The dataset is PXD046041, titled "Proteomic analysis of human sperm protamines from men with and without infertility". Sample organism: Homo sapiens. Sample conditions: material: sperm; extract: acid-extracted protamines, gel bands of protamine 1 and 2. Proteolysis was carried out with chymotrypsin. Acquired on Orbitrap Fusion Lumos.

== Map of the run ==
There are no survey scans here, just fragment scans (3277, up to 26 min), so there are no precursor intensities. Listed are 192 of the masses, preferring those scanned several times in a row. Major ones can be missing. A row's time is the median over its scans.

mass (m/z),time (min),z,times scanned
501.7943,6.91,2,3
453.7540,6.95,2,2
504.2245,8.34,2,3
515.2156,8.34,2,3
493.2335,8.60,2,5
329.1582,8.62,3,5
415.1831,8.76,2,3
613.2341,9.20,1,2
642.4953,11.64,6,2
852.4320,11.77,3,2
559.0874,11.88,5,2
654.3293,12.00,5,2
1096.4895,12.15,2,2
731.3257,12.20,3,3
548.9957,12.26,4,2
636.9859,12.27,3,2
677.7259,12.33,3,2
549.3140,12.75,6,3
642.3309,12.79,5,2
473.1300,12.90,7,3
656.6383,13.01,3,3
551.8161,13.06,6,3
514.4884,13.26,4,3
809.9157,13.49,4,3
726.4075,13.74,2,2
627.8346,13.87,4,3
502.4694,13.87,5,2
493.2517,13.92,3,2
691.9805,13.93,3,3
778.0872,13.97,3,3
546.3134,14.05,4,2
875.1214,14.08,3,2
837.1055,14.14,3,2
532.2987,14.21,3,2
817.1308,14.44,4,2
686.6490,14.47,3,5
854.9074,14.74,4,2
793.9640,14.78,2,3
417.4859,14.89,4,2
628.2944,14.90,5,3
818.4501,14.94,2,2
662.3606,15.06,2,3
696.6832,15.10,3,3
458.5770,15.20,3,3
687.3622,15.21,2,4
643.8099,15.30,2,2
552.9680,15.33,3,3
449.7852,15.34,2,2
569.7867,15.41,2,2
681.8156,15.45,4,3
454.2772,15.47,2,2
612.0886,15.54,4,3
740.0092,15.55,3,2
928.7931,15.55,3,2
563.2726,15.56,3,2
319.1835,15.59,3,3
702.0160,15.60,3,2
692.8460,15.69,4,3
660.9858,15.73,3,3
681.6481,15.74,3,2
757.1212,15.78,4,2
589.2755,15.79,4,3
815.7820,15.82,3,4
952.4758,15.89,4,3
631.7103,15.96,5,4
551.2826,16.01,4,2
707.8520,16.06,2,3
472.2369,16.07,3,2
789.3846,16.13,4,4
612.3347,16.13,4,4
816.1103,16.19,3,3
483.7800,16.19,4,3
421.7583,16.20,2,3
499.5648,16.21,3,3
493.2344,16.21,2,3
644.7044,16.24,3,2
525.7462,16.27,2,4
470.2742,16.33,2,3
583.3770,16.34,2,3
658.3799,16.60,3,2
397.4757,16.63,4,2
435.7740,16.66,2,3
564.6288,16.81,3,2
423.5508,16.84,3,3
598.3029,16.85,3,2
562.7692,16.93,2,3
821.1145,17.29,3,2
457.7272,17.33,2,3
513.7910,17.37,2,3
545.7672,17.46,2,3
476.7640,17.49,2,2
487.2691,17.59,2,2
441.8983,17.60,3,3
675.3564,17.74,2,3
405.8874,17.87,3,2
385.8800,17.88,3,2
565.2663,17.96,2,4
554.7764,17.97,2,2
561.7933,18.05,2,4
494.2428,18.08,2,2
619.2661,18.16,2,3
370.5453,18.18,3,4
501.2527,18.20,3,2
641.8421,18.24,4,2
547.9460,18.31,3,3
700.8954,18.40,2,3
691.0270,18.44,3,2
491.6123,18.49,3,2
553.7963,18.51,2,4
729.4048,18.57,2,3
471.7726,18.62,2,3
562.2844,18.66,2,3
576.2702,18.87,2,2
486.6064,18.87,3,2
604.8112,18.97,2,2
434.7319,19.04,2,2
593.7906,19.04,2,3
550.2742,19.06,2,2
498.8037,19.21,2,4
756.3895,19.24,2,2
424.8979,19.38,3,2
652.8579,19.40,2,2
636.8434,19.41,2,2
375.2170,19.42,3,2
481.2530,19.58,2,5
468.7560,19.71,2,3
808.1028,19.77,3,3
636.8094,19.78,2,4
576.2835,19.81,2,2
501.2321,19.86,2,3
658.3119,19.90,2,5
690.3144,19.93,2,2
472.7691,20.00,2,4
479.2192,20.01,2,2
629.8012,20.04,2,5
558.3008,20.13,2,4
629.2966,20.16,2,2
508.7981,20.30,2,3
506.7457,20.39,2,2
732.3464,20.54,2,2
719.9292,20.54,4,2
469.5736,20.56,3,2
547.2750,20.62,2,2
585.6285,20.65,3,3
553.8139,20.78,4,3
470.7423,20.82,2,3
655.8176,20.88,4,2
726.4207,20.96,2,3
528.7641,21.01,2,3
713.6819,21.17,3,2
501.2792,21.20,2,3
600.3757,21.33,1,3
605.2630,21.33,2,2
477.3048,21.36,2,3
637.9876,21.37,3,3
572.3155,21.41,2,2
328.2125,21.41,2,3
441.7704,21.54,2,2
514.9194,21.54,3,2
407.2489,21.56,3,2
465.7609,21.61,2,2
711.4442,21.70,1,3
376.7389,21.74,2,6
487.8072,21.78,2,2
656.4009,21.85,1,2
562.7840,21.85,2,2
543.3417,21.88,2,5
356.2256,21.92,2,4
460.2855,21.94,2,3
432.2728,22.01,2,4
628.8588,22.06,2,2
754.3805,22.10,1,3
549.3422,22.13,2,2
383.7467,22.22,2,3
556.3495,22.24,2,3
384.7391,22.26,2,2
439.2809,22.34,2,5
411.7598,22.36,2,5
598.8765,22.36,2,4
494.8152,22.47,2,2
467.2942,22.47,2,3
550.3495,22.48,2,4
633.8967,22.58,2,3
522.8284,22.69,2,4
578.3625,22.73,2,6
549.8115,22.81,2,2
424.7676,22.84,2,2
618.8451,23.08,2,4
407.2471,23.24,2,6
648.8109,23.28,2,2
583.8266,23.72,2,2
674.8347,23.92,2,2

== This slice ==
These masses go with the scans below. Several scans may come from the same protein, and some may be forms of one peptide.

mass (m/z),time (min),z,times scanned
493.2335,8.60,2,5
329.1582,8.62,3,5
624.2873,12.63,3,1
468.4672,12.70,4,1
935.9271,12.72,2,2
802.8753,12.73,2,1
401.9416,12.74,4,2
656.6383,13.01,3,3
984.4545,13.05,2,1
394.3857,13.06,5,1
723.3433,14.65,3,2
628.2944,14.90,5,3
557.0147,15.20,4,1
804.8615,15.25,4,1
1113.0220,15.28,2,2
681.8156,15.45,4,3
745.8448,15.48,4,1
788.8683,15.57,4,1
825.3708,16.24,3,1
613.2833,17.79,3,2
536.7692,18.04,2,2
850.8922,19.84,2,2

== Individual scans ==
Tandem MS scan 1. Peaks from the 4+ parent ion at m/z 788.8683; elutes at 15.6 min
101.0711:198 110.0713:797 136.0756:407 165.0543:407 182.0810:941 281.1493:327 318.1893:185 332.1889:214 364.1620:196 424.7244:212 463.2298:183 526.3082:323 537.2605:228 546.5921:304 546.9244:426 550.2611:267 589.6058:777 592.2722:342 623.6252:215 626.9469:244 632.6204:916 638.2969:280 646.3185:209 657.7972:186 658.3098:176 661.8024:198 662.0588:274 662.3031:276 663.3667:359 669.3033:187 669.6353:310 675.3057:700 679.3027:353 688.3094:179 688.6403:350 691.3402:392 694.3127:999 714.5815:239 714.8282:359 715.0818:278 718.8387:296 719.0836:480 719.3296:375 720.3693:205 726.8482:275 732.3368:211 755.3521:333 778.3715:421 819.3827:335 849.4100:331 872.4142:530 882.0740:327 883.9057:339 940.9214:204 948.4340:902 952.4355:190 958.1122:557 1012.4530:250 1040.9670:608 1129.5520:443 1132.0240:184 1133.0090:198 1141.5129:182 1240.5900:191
Proposed peptides:
* RQQLHGQEQGH(ox)HGQEEQGLSPEHVEVY [0.55]
* RQQLHGQEQGHH(ox)GQEEQGLSPEHVEVY [0.15]
* none of these [0.30]
These differ only in where the modification sits.
Peak assignments (first sequence):
mz,ion
101.0711,imm. Q
110.0713,imm. H
136.0756,imm. Y
182.0810,y1
281.1493,y2
332.1889,b5(2+)
364.1620,int PEH
424.7244,b7(2+)
463.2298,int PEHV
526.3082,b4
546.5921,b14(3+)
546.9244,b14(3+) M+1
589.6058,b15(3+)
592.2722,int PEHVE
632.6204,b16(3+)
646.3185,y5
658.3098,b11(2+)
663.3667,b5
675.3057,b17(3+)
691.3402,int PEHVEV
694.3127,b18(3+)
726.8482,b12(2+)
755.3521,b13(2+)
819.3827,b14(2+)
872.4142,y7
882.0740,b23(3+)
883.9057,b15(2+)
948.4340,b16(2+)
958.1122,b25(3+)
1012.4530,b17(2+)
1040.9670,b18(2+)
1129.5520,y10
1132.0240,b20-18(2+)
1240.5900,y11-17

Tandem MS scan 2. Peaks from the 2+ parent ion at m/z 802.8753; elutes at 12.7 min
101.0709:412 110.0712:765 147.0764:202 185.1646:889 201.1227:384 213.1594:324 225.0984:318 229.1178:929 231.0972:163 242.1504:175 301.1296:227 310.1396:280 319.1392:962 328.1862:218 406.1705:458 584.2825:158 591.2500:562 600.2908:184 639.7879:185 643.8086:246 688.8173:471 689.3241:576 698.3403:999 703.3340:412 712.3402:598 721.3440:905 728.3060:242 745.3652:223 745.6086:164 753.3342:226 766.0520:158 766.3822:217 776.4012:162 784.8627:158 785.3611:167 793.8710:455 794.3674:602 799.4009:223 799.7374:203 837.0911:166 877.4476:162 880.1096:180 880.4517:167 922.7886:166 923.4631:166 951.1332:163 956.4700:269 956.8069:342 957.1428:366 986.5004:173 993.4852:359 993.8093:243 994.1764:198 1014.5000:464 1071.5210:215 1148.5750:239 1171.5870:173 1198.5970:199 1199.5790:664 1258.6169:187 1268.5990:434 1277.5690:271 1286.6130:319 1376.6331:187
Proposed peptides:
* VEVYERTHGQSHY [0.99]
Peak assignments:
mz,ion
101.0709,imm. Q
110.0712,imm. H
201.1227,a2
225.0984,int SH
229.1178,b2
301.1296,y2-18
319.1392,y2
328.1862,b3
406.1705,y3
591.2500,y5
600.2908,b10(2+)
643.8086,b11(2+)
688.8173,y11(2+)
689.3241,y11(2+) M+1
703.3340,b12-18(2+)
712.3402,b12(2+)
728.3060,y6
753.3342,y12(2+)
776.4012,b6
793.8710,precursor-18(2+)
794.3674,precursor-17(2+)
877.4476,b7
986.5004,a8
1014.5000,b8
1071.5210,b9
1171.5870,a10
1199.5790,b10
1258.6169,a11
1268.5990,b11-18
1277.5690,y10
1286.6130,b11
1376.6331,y11

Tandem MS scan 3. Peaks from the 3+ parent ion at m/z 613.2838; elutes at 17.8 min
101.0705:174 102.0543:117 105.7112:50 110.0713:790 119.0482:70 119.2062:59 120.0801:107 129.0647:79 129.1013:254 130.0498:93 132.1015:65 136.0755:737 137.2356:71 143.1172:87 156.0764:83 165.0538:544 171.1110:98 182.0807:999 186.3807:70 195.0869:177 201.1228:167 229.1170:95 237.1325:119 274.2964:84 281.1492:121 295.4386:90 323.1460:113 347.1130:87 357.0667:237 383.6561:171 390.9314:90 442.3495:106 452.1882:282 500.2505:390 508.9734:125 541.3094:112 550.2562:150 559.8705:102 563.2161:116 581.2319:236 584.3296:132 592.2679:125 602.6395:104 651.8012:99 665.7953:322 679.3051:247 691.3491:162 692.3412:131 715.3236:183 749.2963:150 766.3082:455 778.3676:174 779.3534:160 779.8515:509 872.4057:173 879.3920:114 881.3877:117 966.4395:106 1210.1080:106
Proposed peptides:
* HGQEEQGLSPEHVEVY [0.99]
Peak assignments:
mz,ion
101.0705,imm. Q
102.0543,imm. E
110.0713,imm. H
136.0755,imm. Y
143.1172,int GL-28
171.1110,int GL
182.0807,y1
195.0869,b2
201.1228,int LS
229.1170,int VE
237.1325,int HV
281.1492,y2
323.1460,b3
383.6561,b7(2+)
452.1882,b4
563.2161,b5-18
581.2319,b5
592.2679,int PEHVE
766.3082,b7
779.3534,b14(2+)
872.4057,y7
879.3920,b8

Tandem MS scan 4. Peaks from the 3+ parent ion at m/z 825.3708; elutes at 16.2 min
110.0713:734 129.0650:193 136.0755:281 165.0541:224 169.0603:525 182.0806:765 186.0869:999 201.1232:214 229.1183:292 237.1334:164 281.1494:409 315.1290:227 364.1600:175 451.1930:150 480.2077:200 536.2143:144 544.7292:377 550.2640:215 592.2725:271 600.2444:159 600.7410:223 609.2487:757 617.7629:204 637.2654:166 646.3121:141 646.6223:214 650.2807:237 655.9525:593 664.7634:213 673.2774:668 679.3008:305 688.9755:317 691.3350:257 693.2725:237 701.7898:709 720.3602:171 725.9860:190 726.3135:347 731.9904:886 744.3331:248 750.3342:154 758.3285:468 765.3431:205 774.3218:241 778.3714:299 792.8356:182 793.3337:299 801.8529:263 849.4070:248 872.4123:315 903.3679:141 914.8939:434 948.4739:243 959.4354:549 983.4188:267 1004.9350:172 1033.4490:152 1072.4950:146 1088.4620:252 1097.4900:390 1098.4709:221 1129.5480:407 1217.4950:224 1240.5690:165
Compared with scan 3, this peptide measures about 636.26 Da heavier. Shared peaks include that scan's y1, y2 and y7. Moved by the same mass, divided by the ion's charge: that scan's b4 to 1088.4620 (b10 here), b5 to 1217.4950 (b11 here), b7(2+) to 701.7898 (b13(2+) here), b14(2+) to 1097.4900 (b20(2+) here).
Proposed peptides:
* GQEQGHHGQEEQGLSPEHVEVY [0.99]
Peak assignments:
mz,ion
110.0713,imm. H
136.0755,imm. Y
169.0603,b2-17
182.0806,y1
186.0869,b2
201.1232,int LS
229.1183,int VE
237.1334,int HV
281.1494,y2
315.1290,b3
364.1600,int PEH
451.1930,int SPEH
480.2077,b9(2+)
536.2143,b10-17(2+)
544.7292,b10(2+)
592.2725,int PEHVE
600.2444,b11-18(2+)
600.7410,b11-17(2+)
609.2487,b11(2+)
637.2654,b6
646.3121,y5
664.7634,b12-17(2+)
673.2774,b12(2+)
691.3350,int PEHVEV
693.2725,b13-17(2+)
701.7898,b13(2+)
758.3285,b14(2+)
774.3218,b7
792.8356,b15-18(2+)
793.3337,b15-17(2+)
801.8529,b15(2+)
872.4123,y7
914.8939,b17(2+)
959.4354,y8
983.4188,b18(2+)
1088.4620,b10
1097.4900,b20(2+)
1129.5480,y10
1217.4950,b11
1240.5690,y11-17

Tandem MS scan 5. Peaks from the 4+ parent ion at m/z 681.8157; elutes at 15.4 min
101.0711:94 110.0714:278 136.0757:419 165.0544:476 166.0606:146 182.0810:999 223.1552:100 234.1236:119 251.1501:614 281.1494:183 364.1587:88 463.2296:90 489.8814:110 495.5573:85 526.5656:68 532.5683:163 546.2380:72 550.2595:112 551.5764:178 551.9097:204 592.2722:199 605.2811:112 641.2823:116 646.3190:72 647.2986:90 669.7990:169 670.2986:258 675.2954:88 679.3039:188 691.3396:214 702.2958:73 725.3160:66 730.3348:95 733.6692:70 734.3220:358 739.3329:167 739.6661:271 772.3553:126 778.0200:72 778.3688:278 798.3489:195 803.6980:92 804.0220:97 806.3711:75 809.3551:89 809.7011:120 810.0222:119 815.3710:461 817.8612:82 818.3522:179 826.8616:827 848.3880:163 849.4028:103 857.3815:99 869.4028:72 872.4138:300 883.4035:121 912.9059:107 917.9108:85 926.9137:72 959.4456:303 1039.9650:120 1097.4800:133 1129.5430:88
Against scan 4, this peptide measures about 250.14 Da heavier. The peaks in common include scan 4's y1, y2, y5, y7, y8 and y10. Shifted by that mass, divided by the ion's charge: that scan's b9(2+) to 605.2811 (b11(2+) here), b10(2+) to 669.7990 (b12(2+) here), b11(2+) to 734.3220 (b13(2+) here), b12(2+) to 798.3489 (b14(2+) here), b13(2+) to 826.8616 (b15(2+) here).
Proposed peptides:
* LHGQEQGHHGQEEQGLSPEHVEVY [0.99]
Peak assignments:
mz,ion
101.0711,imm. Q
110.0714,imm. H
136.0757,imm. Y
182.0810,y1
223.1552,a2
251.1501,b2
281.1494,y2
364.1587,int PEH
463.2296,int PEHV
489.8814,b13(3+)
532.5683,b14(3+)
551.5764,b15(3+)
551.9097,b15(3+) M+1
592.2722,int PEHVE
605.2811,b11(2+)
646.3190,y5
669.7990,b12(2+)
670.2986,b12(2+) M+1
691.3396,int PEHVEV
725.3160,b13-18(2+)
734.3220,b13(2+)
739.3329,b20(3+)
739.6661,b20(3+) M+1
772.3553,b21(3+)
798.3489,b14(2+)
815.3710,b22(3+)
817.8612,b15-18(2+)
818.3522,b15-17(2+)
826.8616,b15(2+)
848.3880,b23(3+)
869.4028,b8-18
872.4138,y7
883.4035,b16(2+)
917.9108,b17-18(2+)
926.9137,b17(2+)
959.4456,y8
1039.9650,b19(2+)
1129.5430,y10

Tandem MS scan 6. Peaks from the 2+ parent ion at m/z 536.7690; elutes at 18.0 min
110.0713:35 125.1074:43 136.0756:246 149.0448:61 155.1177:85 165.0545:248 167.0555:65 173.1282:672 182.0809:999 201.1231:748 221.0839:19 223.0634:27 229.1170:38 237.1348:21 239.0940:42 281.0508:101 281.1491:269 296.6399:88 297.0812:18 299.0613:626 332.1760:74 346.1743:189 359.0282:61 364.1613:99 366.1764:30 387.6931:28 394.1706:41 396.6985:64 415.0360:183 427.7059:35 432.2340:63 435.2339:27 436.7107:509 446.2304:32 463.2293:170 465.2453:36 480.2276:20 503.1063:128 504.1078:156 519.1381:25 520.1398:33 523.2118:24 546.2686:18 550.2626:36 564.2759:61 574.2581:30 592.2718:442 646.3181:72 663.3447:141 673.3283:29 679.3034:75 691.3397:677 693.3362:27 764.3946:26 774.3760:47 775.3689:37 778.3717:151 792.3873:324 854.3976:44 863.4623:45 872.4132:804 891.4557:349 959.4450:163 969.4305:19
Compared with scan 3, the neutral mass is about 765.31 Da lighter. The peaks in common include scan 3's y1, y2 and y7. Moved by the same mass, divided by the ion's charge: that scan's b14(2+) to 396.6985 (b7(2+) here).
Proposed peptides:
* LSPEHVEVY [0.99]
Peak assignments:
mz,ion
110.0713,imm. H
136.0756,imm. Y
173.1282,a2
182.0809,y1
201.1231,b2
229.1170,int VE
237.1348,int HV
281.1491,y2
332.1760,b6(2+)
364.1613,int PEH
366.1764,int EHV
387.6931,b7-18(2+)
396.6985,b7(2+)
427.7059,y7-18(2+)
436.7107,y7(2+)
446.2304,b8(2+)
463.2293,int PEHV
465.2453,int HVEV
480.2276,y8(2+)
546.2686,b5-18
564.2759,b5
592.2718,int PEHVE
646.3181,y5
663.3447,b6
691.3397,int PEHVEV
764.3946,a7
774.3760,b7-18
792.3873,b7
854.3976,y7-18
863.4623,a8
872.4132,y7
891.4557,b8
959.4450,y8

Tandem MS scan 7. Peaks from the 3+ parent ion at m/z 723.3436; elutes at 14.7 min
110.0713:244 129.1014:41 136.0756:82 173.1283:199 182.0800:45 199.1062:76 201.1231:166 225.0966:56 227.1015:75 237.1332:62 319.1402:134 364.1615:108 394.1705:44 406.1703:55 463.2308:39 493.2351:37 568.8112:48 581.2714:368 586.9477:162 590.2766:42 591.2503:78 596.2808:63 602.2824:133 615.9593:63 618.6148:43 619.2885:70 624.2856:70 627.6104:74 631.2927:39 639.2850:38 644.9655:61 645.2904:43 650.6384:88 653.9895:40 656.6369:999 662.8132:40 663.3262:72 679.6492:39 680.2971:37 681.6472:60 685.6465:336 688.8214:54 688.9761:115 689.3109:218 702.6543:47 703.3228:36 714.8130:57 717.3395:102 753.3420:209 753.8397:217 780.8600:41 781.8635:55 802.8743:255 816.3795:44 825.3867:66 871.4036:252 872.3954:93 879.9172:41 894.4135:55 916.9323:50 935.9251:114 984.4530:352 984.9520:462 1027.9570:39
Relative to scan 2, the neutral mass is about 563.27 Da heavier. Recurring here: scan 2's y2, y3, y5, y11(2+) and y12(2+).
Proposed peptides:
* LSPEHVEVYERTHGQSHY [0.99]
Peak assignments:
mz,ion
110.0713,imm. H
136.0756,imm. Y
173.1283,a2
182.0800,y1
201.1231,b2
319.1402,y2
364.1615,int PEH
406.1703,y3
463.2308,int PEHV
493.2351,y8(2+)
591.2503,y5
624.2856,y15(3+)
639.2850,y10(2+)
656.6369,y16(3+)
680.2971,y11-17(2+)
685.6465,y17(3+)
688.8214,y11(2+)
717.3395,precursor-18(3+)
753.3420,y12(2+)
753.8397,y12(2+) M+1
802.8743,y13(2+)
871.4036,y14(2+)
916.9323,b16-17(2+)
935.9251,y15(2+)
984.4530,y16(2+)
984.9520,y16(2+) M+1
1027.9570,y17(2+)

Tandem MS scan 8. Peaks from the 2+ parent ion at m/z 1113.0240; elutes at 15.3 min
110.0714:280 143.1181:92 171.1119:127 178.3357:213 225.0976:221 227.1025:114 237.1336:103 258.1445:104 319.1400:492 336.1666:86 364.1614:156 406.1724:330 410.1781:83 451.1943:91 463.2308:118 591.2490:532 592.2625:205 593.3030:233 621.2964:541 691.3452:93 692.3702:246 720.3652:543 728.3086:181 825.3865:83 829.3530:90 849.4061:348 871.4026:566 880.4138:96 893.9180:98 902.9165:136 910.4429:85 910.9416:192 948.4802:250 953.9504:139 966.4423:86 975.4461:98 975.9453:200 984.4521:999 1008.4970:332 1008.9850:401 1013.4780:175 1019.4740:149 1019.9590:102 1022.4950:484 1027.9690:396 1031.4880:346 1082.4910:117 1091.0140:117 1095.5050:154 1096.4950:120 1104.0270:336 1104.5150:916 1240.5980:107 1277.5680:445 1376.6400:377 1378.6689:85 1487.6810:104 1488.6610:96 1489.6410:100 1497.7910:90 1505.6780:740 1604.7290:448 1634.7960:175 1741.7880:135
Against scan 7, this peptide measures about 57.02 Da heavier. The peaks in common include scan 7's y2, y3, y5, y14(2+), y16(2+) and y17(2+). Moved by the same mass: that scan's b2 to 258.1445 (b3 here).
Proposed peptides:
* GLSPEHVEVYERTHGQSHY [0.99]
Peak assignments:
mz,ion
110.0714,imm. H
143.1181,a2
171.1119,b2
225.0976,int SH
227.1025,int PE
237.1336,int HV
258.1445,b3
319.1400,y2
364.1614,int PEH
406.1724,y3
410.1781,int HGQS
451.1943,int SPEH
463.2308,int PEHV
591.2490,y5
593.3030,a6
621.2964,b6
691.3452,int PEHVEV
692.3702,a7
720.3652,b7
728.3086,y6
829.3530,y7
849.4061,b8
871.4026,y14(2+)
910.4429,b16(2+)
948.4802,b9
953.9504,b17(2+)
975.4461,y16-18(2+)
975.9453,y16-17(2+)
984.4521,y16(2+)
1013.4780,b18-18(2+)
1019.4740,y17-17(2+)
1022.4950,b18(2+)
1027.9690,y17(2+)
1096.4950,y9-18
1104.0270,precursor-18(2+)
1104.5150,precursor-17(2+)
1240.5980,b11
1277.5680,y10
1376.6400,y11
1378.6689,b12-18
1487.6810,y12-18
1488.6610,y12-17
1505.6780,y12
1604.7290,y13
1634.7960,b14
1741.7880,y14

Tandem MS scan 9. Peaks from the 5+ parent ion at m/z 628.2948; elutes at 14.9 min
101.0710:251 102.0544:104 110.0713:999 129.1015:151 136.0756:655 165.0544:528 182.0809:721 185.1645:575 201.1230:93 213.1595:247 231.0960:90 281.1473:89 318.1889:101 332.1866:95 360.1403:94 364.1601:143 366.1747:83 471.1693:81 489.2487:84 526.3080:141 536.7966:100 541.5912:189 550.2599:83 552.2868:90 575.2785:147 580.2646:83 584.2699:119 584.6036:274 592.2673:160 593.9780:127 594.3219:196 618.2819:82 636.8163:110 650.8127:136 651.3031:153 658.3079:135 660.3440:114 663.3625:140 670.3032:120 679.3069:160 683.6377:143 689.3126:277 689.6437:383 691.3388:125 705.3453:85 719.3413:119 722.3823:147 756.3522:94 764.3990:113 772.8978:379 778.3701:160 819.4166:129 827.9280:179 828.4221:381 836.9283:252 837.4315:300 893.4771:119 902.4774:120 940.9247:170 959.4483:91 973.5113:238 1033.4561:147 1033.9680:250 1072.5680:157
Against scan 5, this peptide measures about 413.20 Da heavier. The peaks in common include that scan's y1, y2 and y8. Moved by the same mass, divided by the ion's charge: that scan's b13(2+) to 940.9247 (b16(2+) here), b14(3+) to 670.3032 (b17(3+) here), b15(2+) to 1033.4561 (b18(2+) here), b15(3+) to 689.3126 (b18(3+) here).
Proposed peptides:
* RQQLHGQEQ(deam)GHHGQEEQGLSPEHVEVY [0.85]
* RQQLHGQ(deam)EQGHHGQEEQGLSPEHVEVY [0.05]
These differ only in where the modification sits.
Peak assignments (first sequence):
mz,ion
101.0710,imm. Q
102.0544,imm. E
110.0713,imm. H
136.0756,imm. Y
182.0809,y1
281.1473,y2
332.1866,b5(2+)
364.1601,int PEH
366.1747,int EHV
489.2487,b8(2+)
526.3080,b4
541.5912,b14(3+)
584.6036,b15(3+)
650.8127,b11(2+)
663.3625,b5
670.3032,b17(3+)
689.3126,b18(3+)
689.6437,b18(3+) M+1
691.3388,int PEHVEV
719.3413,b12(2+)
940.9247,b16(2+)
959.4483,y8
1033.4561,b18(2+)

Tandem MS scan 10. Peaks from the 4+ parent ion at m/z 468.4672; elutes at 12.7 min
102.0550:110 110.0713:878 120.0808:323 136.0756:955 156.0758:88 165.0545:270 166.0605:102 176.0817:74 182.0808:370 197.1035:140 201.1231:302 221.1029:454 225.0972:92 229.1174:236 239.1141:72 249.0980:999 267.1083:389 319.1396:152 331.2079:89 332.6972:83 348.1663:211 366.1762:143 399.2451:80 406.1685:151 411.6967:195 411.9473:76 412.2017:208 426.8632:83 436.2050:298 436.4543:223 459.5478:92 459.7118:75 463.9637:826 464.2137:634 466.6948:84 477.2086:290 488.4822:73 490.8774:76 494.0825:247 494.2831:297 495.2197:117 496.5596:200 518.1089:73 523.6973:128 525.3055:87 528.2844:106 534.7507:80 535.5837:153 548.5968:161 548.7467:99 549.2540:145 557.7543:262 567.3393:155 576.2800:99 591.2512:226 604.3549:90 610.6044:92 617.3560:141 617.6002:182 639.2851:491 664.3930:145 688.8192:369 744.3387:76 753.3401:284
Against scan 2, this peptide measures about 266.10 Da heavier. Shared peaks include that scan's y2, y3, y5, y11(2+) and y12(2+). Shifted by that mass: scan 2's b2 to 495.2197 (b4 here).
Proposed peptides:
* EHVEVYERTHGQSHY [0.99]
Peak assignments:
mz,ion
102.0550,a1
110.0713,imm. H
136.0756,imm. Y
182.0808,y1
197.1035,int SH-28
201.1231,int VE-28
225.0972,int SH
229.1174,int VE
239.1141,a2
249.0980,b2-18
267.1083,b2
319.1396,y2
348.1663,b8(3+)
366.1762,b3
406.1685,y3
436.2050,y14(4+)
436.4543,y14(4+) M+1
459.5478,y11(3+)
463.9637,precursor-18(4+)
464.2137,precursor-17(4+)
477.2086,b4-18
495.2197,b4
535.5837,y13(3+)
548.7467,y9-18(2+)
557.7543,y9(2+)
576.2800,b5-18
591.2512,y5
639.2851,y10(2+)
688.8192,y11(2+)
744.3387,y12-18(2+)
753.3401,y12(2+)

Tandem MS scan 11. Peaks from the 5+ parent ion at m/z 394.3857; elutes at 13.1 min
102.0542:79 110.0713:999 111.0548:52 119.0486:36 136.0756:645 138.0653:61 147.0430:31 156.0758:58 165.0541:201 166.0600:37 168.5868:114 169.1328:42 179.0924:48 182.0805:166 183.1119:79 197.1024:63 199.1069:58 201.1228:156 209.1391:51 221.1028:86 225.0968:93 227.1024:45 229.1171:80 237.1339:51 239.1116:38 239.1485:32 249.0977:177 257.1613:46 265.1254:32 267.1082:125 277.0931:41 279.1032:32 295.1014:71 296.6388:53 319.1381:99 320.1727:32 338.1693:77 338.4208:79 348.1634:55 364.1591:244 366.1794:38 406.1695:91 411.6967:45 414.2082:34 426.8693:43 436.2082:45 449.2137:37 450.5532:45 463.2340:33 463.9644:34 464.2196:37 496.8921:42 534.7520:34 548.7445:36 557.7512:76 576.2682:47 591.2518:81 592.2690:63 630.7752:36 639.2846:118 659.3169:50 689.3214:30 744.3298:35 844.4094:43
Relative to scan 10, the neutral mass is about 97.05 Da heavier. Recurring here: scan 10's y1, y2, y3, y5, y9(2+) and y10(2+). Shifted by that mass: that scan's b2 to 364.1591 (b3 here), b3 to 463.2340 (b4 here), b4 to 592.2690 (b5 here).
Proposed peptides:
* PEHVEVYERTHGQSHY [0.99]
Peak assignments:
mz,ion
102.0542,imm. E
110.0713,imm. H
136.0756,imm. Y
182.0805,y1
197.1024,int SH-28
199.1069,a2
201.1228,int VE-28
209.1391,int HV-28
221.1028,int TH-18
225.0968,int SH
227.1024,b2
229.1171,int VE
237.1339,int HV
239.1116,int TH
249.0977,int EH-18
267.1082,int EH
296.6388,b5(2+)
319.1381,y2
364.1591,b3
406.1695,y3
414.2082,b10(3+)
449.2137,int YER
463.2340,b4
548.7445,y9-18(2+)
557.7512,y9(2+)
591.2518,y5
592.2690,b5
630.7752,y10-17(2+)
639.2846,y10(2+)
689.3214,b11(2+)
744.3298,y12-18(2+)

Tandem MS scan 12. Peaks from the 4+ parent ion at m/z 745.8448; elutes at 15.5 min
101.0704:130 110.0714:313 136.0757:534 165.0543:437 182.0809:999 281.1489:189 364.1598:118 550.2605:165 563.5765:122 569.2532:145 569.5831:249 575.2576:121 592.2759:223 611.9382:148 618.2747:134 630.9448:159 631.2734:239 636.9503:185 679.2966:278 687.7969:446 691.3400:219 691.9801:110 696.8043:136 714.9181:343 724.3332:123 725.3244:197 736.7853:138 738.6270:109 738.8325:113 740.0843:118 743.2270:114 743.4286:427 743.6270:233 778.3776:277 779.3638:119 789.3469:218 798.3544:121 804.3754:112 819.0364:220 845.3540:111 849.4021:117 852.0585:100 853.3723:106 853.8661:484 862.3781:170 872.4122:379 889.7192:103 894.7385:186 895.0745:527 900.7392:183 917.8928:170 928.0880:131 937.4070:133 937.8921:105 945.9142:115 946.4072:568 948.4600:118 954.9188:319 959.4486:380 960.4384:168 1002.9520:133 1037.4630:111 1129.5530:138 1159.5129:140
Relative to scan 5, the neutral mass is about 256.12 Da heavier. Shared peaks include that scan's y1, y2, y7, y8 and y10. Shifted by that mass, divided by the ion's charge: scan 5's b13(2+) to 862.3781 (b15(2+) here), b13(3+) to 575.2576 (b15(3+) here), b15(2+) to 954.9188 (b17(2+) here), b15(3+) to 636.9503 (b17(3+) here), b22(3+) to 900.7392 (b24(3+) here).
Proposed peptides:
* QQLHGQEQGHHGQEEQGLSPEHVEVY [0.90]
Peak assignments:
mz,ion
101.0704,a1
110.0714,imm. H
136.0757,imm. Y
182.0809,y1
281.1489,y2
364.1598,int PEH
575.2576,b15(3+)
592.2759,int PEHVE
636.9503,b17(3+)
691.3400,int PEHVEV
724.3332,b13-18(2+)
789.3469,b14-17(2+)
853.3723,b15-18(2+)
853.8661,b15-17(2+)
862.3781,b15(2+)
872.4122,y7
900.7392,b24(3+)
917.8928,b16-17(2+)
945.9142,b17-18(2+)
946.4072,b17-17(2+)
954.9188,b17(2+)
959.4486,y8
1002.9520,b18-17(2+)
1129.5530,y10
1159.5129,b21-17(2+)

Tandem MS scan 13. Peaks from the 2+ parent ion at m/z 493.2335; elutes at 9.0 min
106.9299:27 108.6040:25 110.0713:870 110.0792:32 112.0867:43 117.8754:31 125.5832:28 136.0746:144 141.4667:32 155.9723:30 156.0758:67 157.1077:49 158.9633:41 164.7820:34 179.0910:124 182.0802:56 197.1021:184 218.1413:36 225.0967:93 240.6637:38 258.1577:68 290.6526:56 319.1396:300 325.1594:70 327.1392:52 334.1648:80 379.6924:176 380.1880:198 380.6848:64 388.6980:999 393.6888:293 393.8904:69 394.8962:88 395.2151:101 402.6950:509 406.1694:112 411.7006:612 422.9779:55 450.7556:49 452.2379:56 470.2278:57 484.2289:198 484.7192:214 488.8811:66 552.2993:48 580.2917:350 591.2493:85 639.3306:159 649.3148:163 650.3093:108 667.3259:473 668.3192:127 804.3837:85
Against scan 2, this peptide measures about 619.28 Da lighter. Recurring here: that scan's y2, y3 and y5. Shifted by that mass, divided by the ion's charge: that scan's b7 to 258.1577 (b2 here), b8 to 395.2151 (b3 here), b9 to 452.2379 (b4 here), b10 to 580.2917 (b5 here), b10(2+) to 290.6526 (b5(2+) here).
Proposed peptides:
* RTHGQSHY [0.99]
Peak assignments:
mz,ion
110.0713,imm. H
112.0867,imm. R-17
136.0746,imm. Y
182.0802,y1
197.1021,int SH-28
225.0967,int SH
258.1577,b2
290.6526,b5(2+)
319.1396,y2
325.1594,b6-18(2+)
334.1648,b6(2+)
393.6888,b7-18(2+)
395.2151,b3
402.6950,b7(2+)
406.1694,y3
452.2379,b4
484.2289,precursor-18(2+)
484.7192,precursor-17(2+)
552.2993,a5
580.2917,b5
591.2493,y5
639.3306,a6
649.3148,b6-18
650.3093,b6-17
667.3259,b6
804.3837,b7

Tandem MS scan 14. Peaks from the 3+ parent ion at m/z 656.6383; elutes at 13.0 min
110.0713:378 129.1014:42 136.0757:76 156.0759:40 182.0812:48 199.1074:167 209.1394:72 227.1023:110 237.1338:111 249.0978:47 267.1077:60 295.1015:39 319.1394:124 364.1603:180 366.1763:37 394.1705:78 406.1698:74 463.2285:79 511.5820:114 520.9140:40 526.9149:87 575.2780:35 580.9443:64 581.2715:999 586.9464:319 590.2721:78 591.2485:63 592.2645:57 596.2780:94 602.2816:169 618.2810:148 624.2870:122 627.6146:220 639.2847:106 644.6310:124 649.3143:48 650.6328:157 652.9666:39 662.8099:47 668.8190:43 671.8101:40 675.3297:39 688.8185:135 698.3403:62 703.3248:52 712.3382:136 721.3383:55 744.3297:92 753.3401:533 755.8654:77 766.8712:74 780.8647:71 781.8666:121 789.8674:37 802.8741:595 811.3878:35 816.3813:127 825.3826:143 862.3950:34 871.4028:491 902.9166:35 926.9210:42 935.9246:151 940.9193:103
Same neutral mass as scan 11, at another charge and at about the same time. Shared peaks include that scan's b3, b4, b5, y1, y2, y3, y5 and y10(2+).
Proposed peptides:
* PEHVEVYERTHGQSHY [0.99]
Peak assignments:
mz,ion
110.0713,imm. H
136.0757,imm. Y
182.0812,y1
199.1074,a2
209.1394,int HV-28
227.1023,b2
237.1338,int HV
249.0978,int EH-18
267.1077,int EH
319.1394,y2
364.1603,b3
366.1763,int EHV
406.1698,y3
463.2285,b4
581.2715,y14(3+)
591.2485,y5
592.2645,b5
624.2870,y15(3+)
639.2847,y10(2+)
650.6328,precursor-18(3+)
688.8185,y11(2+)
744.3297,y12-18(2+)
753.3401,y12(2+)
781.8666,b13(2+)
802.8741,y13(2+)
816.3813,b14-18(2+)
825.3826,b14(2+)
862.3950,y14-18(2+)
871.4028,y14(2+)
926.9210,y15-18(2+)
935.9246,y15(2+)

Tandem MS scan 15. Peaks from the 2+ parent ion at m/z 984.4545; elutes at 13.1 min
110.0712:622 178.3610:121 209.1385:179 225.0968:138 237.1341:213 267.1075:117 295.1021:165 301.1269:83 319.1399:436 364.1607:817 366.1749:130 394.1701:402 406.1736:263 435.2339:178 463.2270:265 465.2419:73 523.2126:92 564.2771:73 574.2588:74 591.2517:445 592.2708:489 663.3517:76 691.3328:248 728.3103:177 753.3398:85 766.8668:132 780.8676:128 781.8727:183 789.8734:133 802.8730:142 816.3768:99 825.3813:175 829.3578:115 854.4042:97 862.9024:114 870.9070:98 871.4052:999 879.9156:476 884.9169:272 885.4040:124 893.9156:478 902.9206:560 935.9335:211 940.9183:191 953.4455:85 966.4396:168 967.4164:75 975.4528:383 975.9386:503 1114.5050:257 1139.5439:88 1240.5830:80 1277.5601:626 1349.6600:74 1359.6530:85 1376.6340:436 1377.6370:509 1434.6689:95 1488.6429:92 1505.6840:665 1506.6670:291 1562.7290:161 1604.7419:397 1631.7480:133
Same neutral mass as scan 14, in a different charge state and at about the same time. Shared peaks include scan 14's b14(2+), y2, y3, y5, y12(2+), y13(2+), y14(2+) and y15(2+).
Proposed peptides:
* PEHVEVYERTHGQSHY [0.99]
Peak assignments:
mz,ion
110.0712,imm. H
209.1385,int HV-28
225.0968,int SH
237.1341,int HV
267.1075,int EH
301.1269,y2-18
319.1399,y2
364.1607,b3
366.1749,int EHV
406.1736,y3
435.2339,a4
463.2270,b4
465.2419,int HVEV
564.2771,a5
574.2588,b5-18
591.2517,y5
592.2708,b5
691.3328,b6
728.3103,y6
753.3398,y12(2+)
781.8727,b13(2+)
802.8730,y13(2+)
816.3768,b14-18(2+)
825.3813,b14(2+)
829.3578,y7
854.4042,b7
871.4052,y14(2+)
884.9169,b15-18(2+)
885.4040,b15-17(2+)
893.9156,b15(2+)
935.9335,y15(2+)
975.4528,precursor-18(2+)
975.9386,precursor-17(2+)
1114.5050,y9
1139.5439,b9
1240.5830,b10
1277.5601,y10
1349.6600,a11
1359.6530,b11-18
1376.6340,y11
1377.6370,b11
1434.6689,b12
1488.6429,y12-17
1505.6840,y12
1562.7290,b13
1604.7419,y13
1631.7480,b14-18

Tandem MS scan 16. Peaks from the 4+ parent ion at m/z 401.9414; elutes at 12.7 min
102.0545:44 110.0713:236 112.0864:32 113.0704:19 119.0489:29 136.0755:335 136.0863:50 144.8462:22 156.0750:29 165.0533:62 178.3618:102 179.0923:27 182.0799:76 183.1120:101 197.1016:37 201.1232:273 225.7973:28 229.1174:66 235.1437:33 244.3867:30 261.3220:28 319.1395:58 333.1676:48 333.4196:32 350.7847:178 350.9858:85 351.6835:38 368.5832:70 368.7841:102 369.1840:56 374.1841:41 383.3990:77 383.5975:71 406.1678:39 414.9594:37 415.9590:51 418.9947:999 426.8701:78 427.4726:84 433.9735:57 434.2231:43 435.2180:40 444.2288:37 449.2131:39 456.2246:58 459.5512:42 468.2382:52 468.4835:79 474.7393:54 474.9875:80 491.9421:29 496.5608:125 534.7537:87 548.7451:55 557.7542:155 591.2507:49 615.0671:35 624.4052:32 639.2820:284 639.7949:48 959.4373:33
Same neutral mass as scan 2, at another charge and at about the same time. Recurring here: scan 2's b2, y2, y3 and y5.
Proposed peptides:
* VEVYERTHGQSHY [0.99]
Peak assignments:
mz,ion
102.0545,imm. E
110.0713,imm. H
112.0864,imm. R-17
136.0755,imm. Y
182.0799,y1
201.1232,a2
229.1174,b2
319.1395,y2
406.1678,y3
449.2131,int YER
459.5512,y11(3+)
548.7451,y9-18(2+)
557.7542,y9(2+)
591.2507,y5
639.2820,y10(2+)

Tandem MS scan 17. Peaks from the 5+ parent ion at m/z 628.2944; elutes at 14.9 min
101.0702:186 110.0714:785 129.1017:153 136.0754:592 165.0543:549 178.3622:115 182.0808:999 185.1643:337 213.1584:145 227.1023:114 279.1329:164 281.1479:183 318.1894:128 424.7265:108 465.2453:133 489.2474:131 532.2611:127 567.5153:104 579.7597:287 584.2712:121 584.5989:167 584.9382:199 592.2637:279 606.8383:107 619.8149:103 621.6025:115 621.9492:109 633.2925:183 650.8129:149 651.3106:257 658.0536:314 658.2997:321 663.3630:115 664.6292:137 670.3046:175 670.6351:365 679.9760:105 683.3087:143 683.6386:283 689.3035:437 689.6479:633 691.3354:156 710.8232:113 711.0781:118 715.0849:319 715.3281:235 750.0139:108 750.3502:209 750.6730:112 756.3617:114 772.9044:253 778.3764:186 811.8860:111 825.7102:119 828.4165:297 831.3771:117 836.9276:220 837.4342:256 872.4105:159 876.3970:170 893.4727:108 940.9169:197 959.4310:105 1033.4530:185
The same precursor as scan 9 and at about the same time. Shared peaks include scan 9's b15(3+), b16(2+), b17(3+), b18(2+), b18(3+), y1, y2 and y8.
Proposed peptides:
* RQQLHGQEQ(deam)GHHGQEEQGLSPEHVEVY [0.70]
* RQQLHGQEQGHHGQ(deam)EEQGLSPEHVEVY [0.20]
These differ only in where the modification sits.
Peak assignments (first sequence):
mz,ion
101.0702,imm. Q
110.0714,imm. H
136.0754,imm. Y
182.0808,y1
281.1479,y2
424.7265,b7(2+)
465.2453,int HVEV
489.2474,b8(2+)
584.5989,b15(3+)
584.9382,b15(3+) M+1
650.8129,b11(2+)
663.3630,b5
670.3046,b17(3+)
670.6351,b17(3+) M+1
689.3035,b18(3+)
691.3354,int PEHVEV
710.8232,b12-17(2+)
811.8860,b14(2+)
825.7102,y22(3+)
831.3771,b22(3+)
872.4105,y7
876.3970,b15(2+)
940.9169,b16(2+)
959.4310,y8
1033.4530,b18(2+)

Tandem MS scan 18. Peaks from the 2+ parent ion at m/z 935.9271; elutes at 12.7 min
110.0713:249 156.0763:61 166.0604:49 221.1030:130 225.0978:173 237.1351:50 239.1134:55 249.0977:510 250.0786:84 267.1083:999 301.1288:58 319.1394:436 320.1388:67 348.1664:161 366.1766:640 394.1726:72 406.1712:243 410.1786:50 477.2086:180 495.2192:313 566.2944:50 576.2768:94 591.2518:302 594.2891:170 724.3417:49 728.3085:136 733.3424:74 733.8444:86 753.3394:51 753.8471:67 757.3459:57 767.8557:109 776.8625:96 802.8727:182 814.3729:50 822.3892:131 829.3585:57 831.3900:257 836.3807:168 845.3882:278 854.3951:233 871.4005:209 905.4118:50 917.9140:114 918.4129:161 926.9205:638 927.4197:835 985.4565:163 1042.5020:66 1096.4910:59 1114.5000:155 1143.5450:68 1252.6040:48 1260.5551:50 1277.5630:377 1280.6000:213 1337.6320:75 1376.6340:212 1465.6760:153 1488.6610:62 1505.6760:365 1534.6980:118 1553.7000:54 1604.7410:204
The same neutral mass as scan 10, in a different charge state and at about the same time. Shared peaks include that scan's b2, b3, b4, y2, y3, y5 and y12(2+).
Proposed peptides:
* EHVEVYERTHGQSHY [0.99]
Peak assignments:
mz,ion
110.0713,imm. H
225.0978,int SH
237.1351,int HV
239.1134,a2
249.0977,b2-18
267.1083,b2
301.1288,y2-18
319.1394,y2
348.1664,b3-18
366.1766,b3
406.1712,y3
410.1786,int HGQS
477.2086,b4-18
495.2192,b4
566.2944,a5
576.2768,b5-18
591.2518,y5
594.2891,b5
724.3417,b12-18(2+)
728.3085,y6
733.3424,b12(2+)
733.8444,b12(2+) M+1
753.3394,y12(2+)
753.8471,y12(2+) M+1
757.3459,b6
767.8557,b13-18(2+)
776.8625,b13(2+)
802.8727,y13(2+)
829.3585,y7
836.3807,b14-18(2+)
845.3882,b14(2+)
871.4005,y14(2+)
926.9205,precursor-18(2+)
927.4197,precursor-17(2+)
985.4565,y8
1042.5020,b8
1096.4910,y9-18
1114.5000,y9
1143.5450,b9
1252.6040,a10
1277.5630,y10
1280.6000,b10
1337.6320,b11
1376.6340,y11
1465.6760,b12
1488.6610,y12-17
1505.6760,y12
1534.6980,b13-18
1604.7410,y13

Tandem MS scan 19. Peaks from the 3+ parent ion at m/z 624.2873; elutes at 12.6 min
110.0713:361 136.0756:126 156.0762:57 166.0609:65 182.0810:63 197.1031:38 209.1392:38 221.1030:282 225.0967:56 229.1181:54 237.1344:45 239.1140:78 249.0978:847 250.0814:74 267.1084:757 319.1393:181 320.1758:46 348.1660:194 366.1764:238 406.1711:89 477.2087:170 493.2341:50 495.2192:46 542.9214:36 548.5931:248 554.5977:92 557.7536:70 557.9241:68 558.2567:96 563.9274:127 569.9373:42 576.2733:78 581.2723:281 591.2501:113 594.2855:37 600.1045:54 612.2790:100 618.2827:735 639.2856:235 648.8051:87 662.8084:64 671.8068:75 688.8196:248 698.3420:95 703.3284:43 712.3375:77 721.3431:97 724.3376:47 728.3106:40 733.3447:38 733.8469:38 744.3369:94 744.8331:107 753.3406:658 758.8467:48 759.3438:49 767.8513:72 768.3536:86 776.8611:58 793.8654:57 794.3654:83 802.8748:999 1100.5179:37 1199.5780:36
The same neutral mass as scan 10, in a different charge state and at about the same time. The peaks in common include scan 10's y1, y2, y3, y5, y9(2+), y10(2+), y11(2+) and y12(2+).
Proposed peptides:
* EHVEVYERTHGQSHY [0.99]
Peak assignments:
mz,ion
110.0713,imm. H
136.0756,imm. Y
182.0810,y1
197.1031,int SH-28
209.1392,int HV-28
225.0967,int SH
229.1181,int VE
237.1344,int HV
239.1140,a2
249.0978,b2-18
267.1084,b2
319.1393,y2
348.1660,b3-18
366.1764,b3
406.1711,y3
477.2087,b4-18
493.2341,y8(2+)
495.2192,b4
557.7536,y9(2+)
558.2567,y9(2+) M+1
576.2733,b5-18
581.2723,y14(3+)
591.2501,y5
594.2855,b5
618.2827,precursor-18(3+)
639.2856,y10(2+)
688.8196,y11(2+)
724.3376,b12-18(2+)
728.3106,y6
733.3447,b12(2+)
733.8469,b12(2+) M+1
744.3369,y12-18(2+)
744.8331,y12-17(2+)
753.3406,y12(2+)
767.8513,b13-18(2+)
768.3536,b13-17(2+)
776.8611,b13(2+)
793.8654,y13-18(2+)
794.3654,y13-17(2+)
802.8748,y13(2+)

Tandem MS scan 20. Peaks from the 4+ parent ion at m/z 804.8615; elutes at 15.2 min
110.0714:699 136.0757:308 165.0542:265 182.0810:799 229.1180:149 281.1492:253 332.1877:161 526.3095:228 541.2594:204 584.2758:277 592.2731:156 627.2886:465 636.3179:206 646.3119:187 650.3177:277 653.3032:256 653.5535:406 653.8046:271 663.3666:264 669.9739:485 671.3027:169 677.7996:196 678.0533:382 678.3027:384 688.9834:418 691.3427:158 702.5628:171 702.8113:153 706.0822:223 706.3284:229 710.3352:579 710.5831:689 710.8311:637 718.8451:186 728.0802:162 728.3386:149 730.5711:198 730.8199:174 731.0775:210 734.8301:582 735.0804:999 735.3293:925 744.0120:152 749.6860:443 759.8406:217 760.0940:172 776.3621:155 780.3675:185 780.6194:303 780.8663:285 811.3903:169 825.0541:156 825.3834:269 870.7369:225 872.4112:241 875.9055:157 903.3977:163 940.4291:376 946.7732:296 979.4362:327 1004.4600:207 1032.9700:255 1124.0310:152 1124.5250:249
Compared with scan 9, this peptide measures about 78.98 Da heavier. Recurring here: scan 9's b4, b5, b5(2+), y1 and y2.
Proposed peptides:
* RQQLHGQEQGHHGQEEQGLS(ph)PEHVEVY [0.95]
Peak assignments:
mz,ion
110.0714,imm. H
136.0757,imm. Y
182.0810,y1
229.1180,int VE
281.1492,y2
332.1877,b5(2+)
526.3095,b4
541.2594,b14(3+)
584.2758,b15(3+)
592.2731,int PEHVE
627.2886,b16(3+)
646.3119,y5
650.3177,b11(2+)
663.3666,b5
669.9739,b17(3+)
688.9834,b18(3+)
691.3427,int PEHVEV
710.3352,b12-17(2+)
710.8311,b12-17(2+) M+1
718.8451,b12(2+)
780.3675,precursor-98(4+)
780.6194,precursor-98(4+) M+1
780.8663,precursor-98(4+) M+2
811.3903,b14(2+)
872.4112,y7
875.9055,b15(2+)
903.3977,b23(3+)
940.4291,b16(2+)
979.4362,b25(3+)
1004.4600,b17(2+)
1032.9700,b18(2+)
1124.0310,b20-98(2+)
1124.5250,b20-98(2+) M+1

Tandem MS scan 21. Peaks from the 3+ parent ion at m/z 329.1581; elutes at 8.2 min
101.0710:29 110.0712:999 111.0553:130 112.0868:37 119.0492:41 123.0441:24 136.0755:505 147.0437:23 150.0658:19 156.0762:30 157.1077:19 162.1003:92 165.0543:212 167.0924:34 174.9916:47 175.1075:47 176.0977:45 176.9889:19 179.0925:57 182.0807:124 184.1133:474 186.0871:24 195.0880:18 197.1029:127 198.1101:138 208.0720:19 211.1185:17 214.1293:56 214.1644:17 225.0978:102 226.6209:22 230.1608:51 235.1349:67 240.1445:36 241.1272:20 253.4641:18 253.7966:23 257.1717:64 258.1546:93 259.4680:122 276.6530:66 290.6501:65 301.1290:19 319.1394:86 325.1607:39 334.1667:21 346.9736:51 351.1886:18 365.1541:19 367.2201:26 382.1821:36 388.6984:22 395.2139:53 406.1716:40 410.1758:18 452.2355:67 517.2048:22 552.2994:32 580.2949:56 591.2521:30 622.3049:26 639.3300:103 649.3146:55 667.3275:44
The same neutral mass as scan 13, in a different charge state. Shared peaks include that scan's b5, b5(2+), b6, b6(2+), y1, y2, y3 and y5.
Proposed peptides:
* RTHGQSHY [0.99]
Peak assignments:
mz,ion
101.0710,imm. Q
110.0712,imm. H
112.0868,imm. R-17
136.0755,imm. Y
167.0924,int HG-28
182.0807,y1
186.0871,int GQ
195.0880,int HG
197.1029,int SH-28
198.1101,b3(2+)
225.0978,int SH
226.6209,b4(2+)
230.1608,a2
240.1445,b2-18
241.1272,b2-17
258.1546,b2
290.6501,b5(2+)
301.1290,y2-18
319.1394,y2
325.1607,b6-18(2+)
334.1667,b6(2+)
367.2201,a3
395.2139,b3
406.1716,y3
410.1758,int HGQS
452.2355,b4
517.2048,y4-17
552.2994,a5
580.2949,b5
591.2521,y5
639.3300,a6
649.3146,b6-18
667.3275,b6

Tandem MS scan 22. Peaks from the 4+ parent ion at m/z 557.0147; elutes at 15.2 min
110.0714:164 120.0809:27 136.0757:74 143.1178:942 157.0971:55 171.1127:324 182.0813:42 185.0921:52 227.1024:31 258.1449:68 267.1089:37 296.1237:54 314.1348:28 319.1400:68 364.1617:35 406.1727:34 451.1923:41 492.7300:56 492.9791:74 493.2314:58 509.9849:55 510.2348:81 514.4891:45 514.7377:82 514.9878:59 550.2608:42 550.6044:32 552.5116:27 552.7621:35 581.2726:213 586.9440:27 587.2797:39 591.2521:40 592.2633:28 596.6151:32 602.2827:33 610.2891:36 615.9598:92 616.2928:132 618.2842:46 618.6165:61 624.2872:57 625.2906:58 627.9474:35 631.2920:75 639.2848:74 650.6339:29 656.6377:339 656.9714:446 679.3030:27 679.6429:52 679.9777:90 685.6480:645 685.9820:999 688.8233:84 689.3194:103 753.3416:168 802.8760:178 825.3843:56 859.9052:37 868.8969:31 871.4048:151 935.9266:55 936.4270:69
The same neutral mass as scan 8, in a different charge state and at about the same time. The peaks in common include that scan's b2, b3, y2, y3, y5 and y14(2+).
Proposed peptides:
* GLSPEHVEVYERTHGQSHY [0.99]
Peak assignments:
mz,ion
110.0714,imm. H
136.0757,imm. Y
143.1178,a2
157.0971,int SP-28
171.1127,b2
182.0813,y1
185.0921,int SP
227.1024,int PE
258.1449,b3
267.1089,int EH
296.1237,int SPE-18
314.1348,int SPE
319.1400,y2
364.1617,int PEH
406.1727,y3
451.1923,int SPEH
492.7300,y16(4+)
492.9791,y16(4+) M+1
493.2314,y8(2+)
514.4891,y17(4+)
514.7377,y17(4+) M+1
514.9878,y17(4+) M+2
550.2608,int YERT
552.5116,precursor-18(4+)
552.7621,precursor-17(4+)
581.2726,y14(3+)
591.2521,y5
624.2872,y15(3+)
639.2848,y10(2+)
656.6377,y16(3+)
656.9714,y16(3+) M+1
685.6480,y17(3+)
685.9820,y17(3+) M+1
688.8233,y11(2+)
689.3194,y11(2+) M+1
753.3416,y12(2+)
802.8760,y13(2+)
871.4048,y14(2+)
935.9266,y15(2+)
936.4270,y15(2+) M+1

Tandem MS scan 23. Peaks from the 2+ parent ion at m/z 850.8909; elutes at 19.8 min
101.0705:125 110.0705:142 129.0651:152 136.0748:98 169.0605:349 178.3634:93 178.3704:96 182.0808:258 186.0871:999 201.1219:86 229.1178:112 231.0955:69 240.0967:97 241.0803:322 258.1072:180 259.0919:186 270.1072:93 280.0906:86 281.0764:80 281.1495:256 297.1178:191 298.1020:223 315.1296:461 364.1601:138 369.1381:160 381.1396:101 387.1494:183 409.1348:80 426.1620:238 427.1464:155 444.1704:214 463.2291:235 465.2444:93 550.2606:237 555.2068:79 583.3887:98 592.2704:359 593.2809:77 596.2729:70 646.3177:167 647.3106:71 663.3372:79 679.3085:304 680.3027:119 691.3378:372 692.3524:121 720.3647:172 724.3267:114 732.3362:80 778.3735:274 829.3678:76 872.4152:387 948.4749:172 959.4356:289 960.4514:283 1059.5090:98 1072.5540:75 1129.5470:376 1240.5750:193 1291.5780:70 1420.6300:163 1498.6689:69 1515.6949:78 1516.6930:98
Compared with scan 3, this peptide measures about 137.06 Da lighter. Shared peaks include that scan's y1, y2 and y7. Moved by the same mass: that scan's b3 to 186.0871 (b2 here), b4 to 315.1296 (b3 here), b5 to 444.1704 (b4 here).
Proposed peptides:
* GQEEQGLSPEHVEVY [0.99]
Peak assignments:
mz,ion
101.0705,imm. Q
110.0705,imm. H
136.0748,imm. Y
169.0605,b2-17
182.0808,y1
186.0871,b2
201.1219,int LS
229.1178,int VE
231.0955,int EE-28
240.0967,int QE-18
241.0803,int EE-18
258.1072,int QE
259.0919,int EE
281.1495,y2
297.1178,b3-18
298.1020,b3-17
315.1296,b3
364.1601,int PEH
369.1381,int QEE-18
387.1494,int QEE
426.1620,b4-18
427.1464,b4-17
444.1704,b4
463.2291,int PEHV
465.2444,int HVEV
555.2068,b5-17
592.2704,int PEHVE
646.3177,y5
691.3378,int PEHVEV
724.3267,b7-18
829.3678,b8
872.4152,y7
1129.5470,y10
1240.5750,y11-17
1291.5780,b12
1420.6300,b13
1498.6689,y13-17
1515.6949,y13
1516.6930,y13 M+1

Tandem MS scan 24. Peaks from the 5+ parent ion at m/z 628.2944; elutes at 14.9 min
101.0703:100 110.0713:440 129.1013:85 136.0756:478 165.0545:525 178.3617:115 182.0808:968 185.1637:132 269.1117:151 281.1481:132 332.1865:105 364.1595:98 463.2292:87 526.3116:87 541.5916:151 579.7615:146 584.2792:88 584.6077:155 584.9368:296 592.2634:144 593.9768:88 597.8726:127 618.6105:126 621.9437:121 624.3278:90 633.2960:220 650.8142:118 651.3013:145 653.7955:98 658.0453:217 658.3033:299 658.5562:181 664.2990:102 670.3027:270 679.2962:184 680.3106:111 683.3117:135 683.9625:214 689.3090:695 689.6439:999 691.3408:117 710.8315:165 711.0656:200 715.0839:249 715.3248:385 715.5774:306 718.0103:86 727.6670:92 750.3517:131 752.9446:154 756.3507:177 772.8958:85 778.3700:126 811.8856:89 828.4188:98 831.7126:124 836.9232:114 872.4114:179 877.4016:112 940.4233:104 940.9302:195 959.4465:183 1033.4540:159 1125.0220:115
Proposed peptides:
* RQQLHGQEQ(deam)GHHGQEEQGLSPEHVEVY [0.45]
* RQQLHGQ(deam)EQGHHGQEEQGLSPEHVEVY [0.30]
* RQQLHGQEQGHHGQ(deam)EEQGLSPEHVEVY [0.10]
* none of these [0.15]
These differ only in where the modification sits.
Peak assignments (first sequence):
mz,ion
101.0703,imm. Q
110.0713,imm. H
136.0756,imm. Y
182.0808,y1
281.1481,y2
332.1865,b5(2+)
364.1595,int PEH
463.2292,int PEHV
526.3116,b4
541.5916,b14(3+)
584.6077,b15(3+)
584.9368,b15(3+) M+1
650.8142,b11(2+)
670.3027,b17(3+)
689.3090,b18(3+)
689.6439,b18(3+) M+1
691.3408,int PEHVEV
710.8315,b12-17(2+)
811.8856,b14(2+)
872.4114,y7
940.9302,b16(2+)
959.4465,y8
1033.4540,b18(2+)
1125.0220,b20-17(2+)

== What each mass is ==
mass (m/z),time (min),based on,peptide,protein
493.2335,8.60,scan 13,RTHGQSHY,PRM2
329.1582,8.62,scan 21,RTHGQSHY,PRM2
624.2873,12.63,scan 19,EHVEVYERTHGQSHY,PRM2
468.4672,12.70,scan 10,EHVEVYERTHGQSHY,PRM2
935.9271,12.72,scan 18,EHVEVYERTHGQSHY,PRM2
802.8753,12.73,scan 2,VEVYERTHGQSHY,PRM2
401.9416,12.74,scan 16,VEVYERTHGQSHY,PRM2
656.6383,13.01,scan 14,PEHVEVYERTHGQSHY,PRM2
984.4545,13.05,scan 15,PEHVEVYERTHGQSHY,PRM2
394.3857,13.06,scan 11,PEHVEVYERTHGQSHY,PRM2
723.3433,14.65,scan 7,LSPEHVEVYERTHGQSHY,PRM2
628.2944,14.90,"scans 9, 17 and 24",RQQLHGQEQ(deam)GHHGQEEQGLSPEHVEVY (site uncertain),PRM2
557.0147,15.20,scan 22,GLSPEHVEVYERTHGQSHY,PRM2
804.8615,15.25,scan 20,RQQLHGQEQGHHGQEEQGLS(ph)PEHVEVY,PRM2
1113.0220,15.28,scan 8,GLSPEHVEVYERTHGQSHY,PRM2
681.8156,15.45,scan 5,LHGQEQGHHGQEEQGLSPEHVEVY,PRM2
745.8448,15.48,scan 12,QQLHGQEQGHHGQEEQGLSPEHVEVY,PRM2
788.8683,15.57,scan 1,RQQLHGQEQGH(ox)HGQEEQGLSPEHVEVY (uncertain),"PRM2, if the peptide is right"
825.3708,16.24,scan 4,GQEQGHHGQEEQGLSPEHVEVY,PRM2
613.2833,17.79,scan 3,HGQEEQGLSPEHVEVY,PRM2
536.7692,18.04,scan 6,LSPEHVEVY,PRM2
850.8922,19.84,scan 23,GQEEQGLSPEHVEVY,PRM2

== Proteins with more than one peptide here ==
- Scans 2, 3, 4, 5, 6, 7, 8, 9, 10, 11, 12, 13, 14, 15, 16, 17, 18, 19, 20, 21, 22 and 23: 13 peptides of Protamine-2 (PRM2, P04554). These scans cover residues 18-53 of its 102 residues. Scans 1 and 24 may belong here too.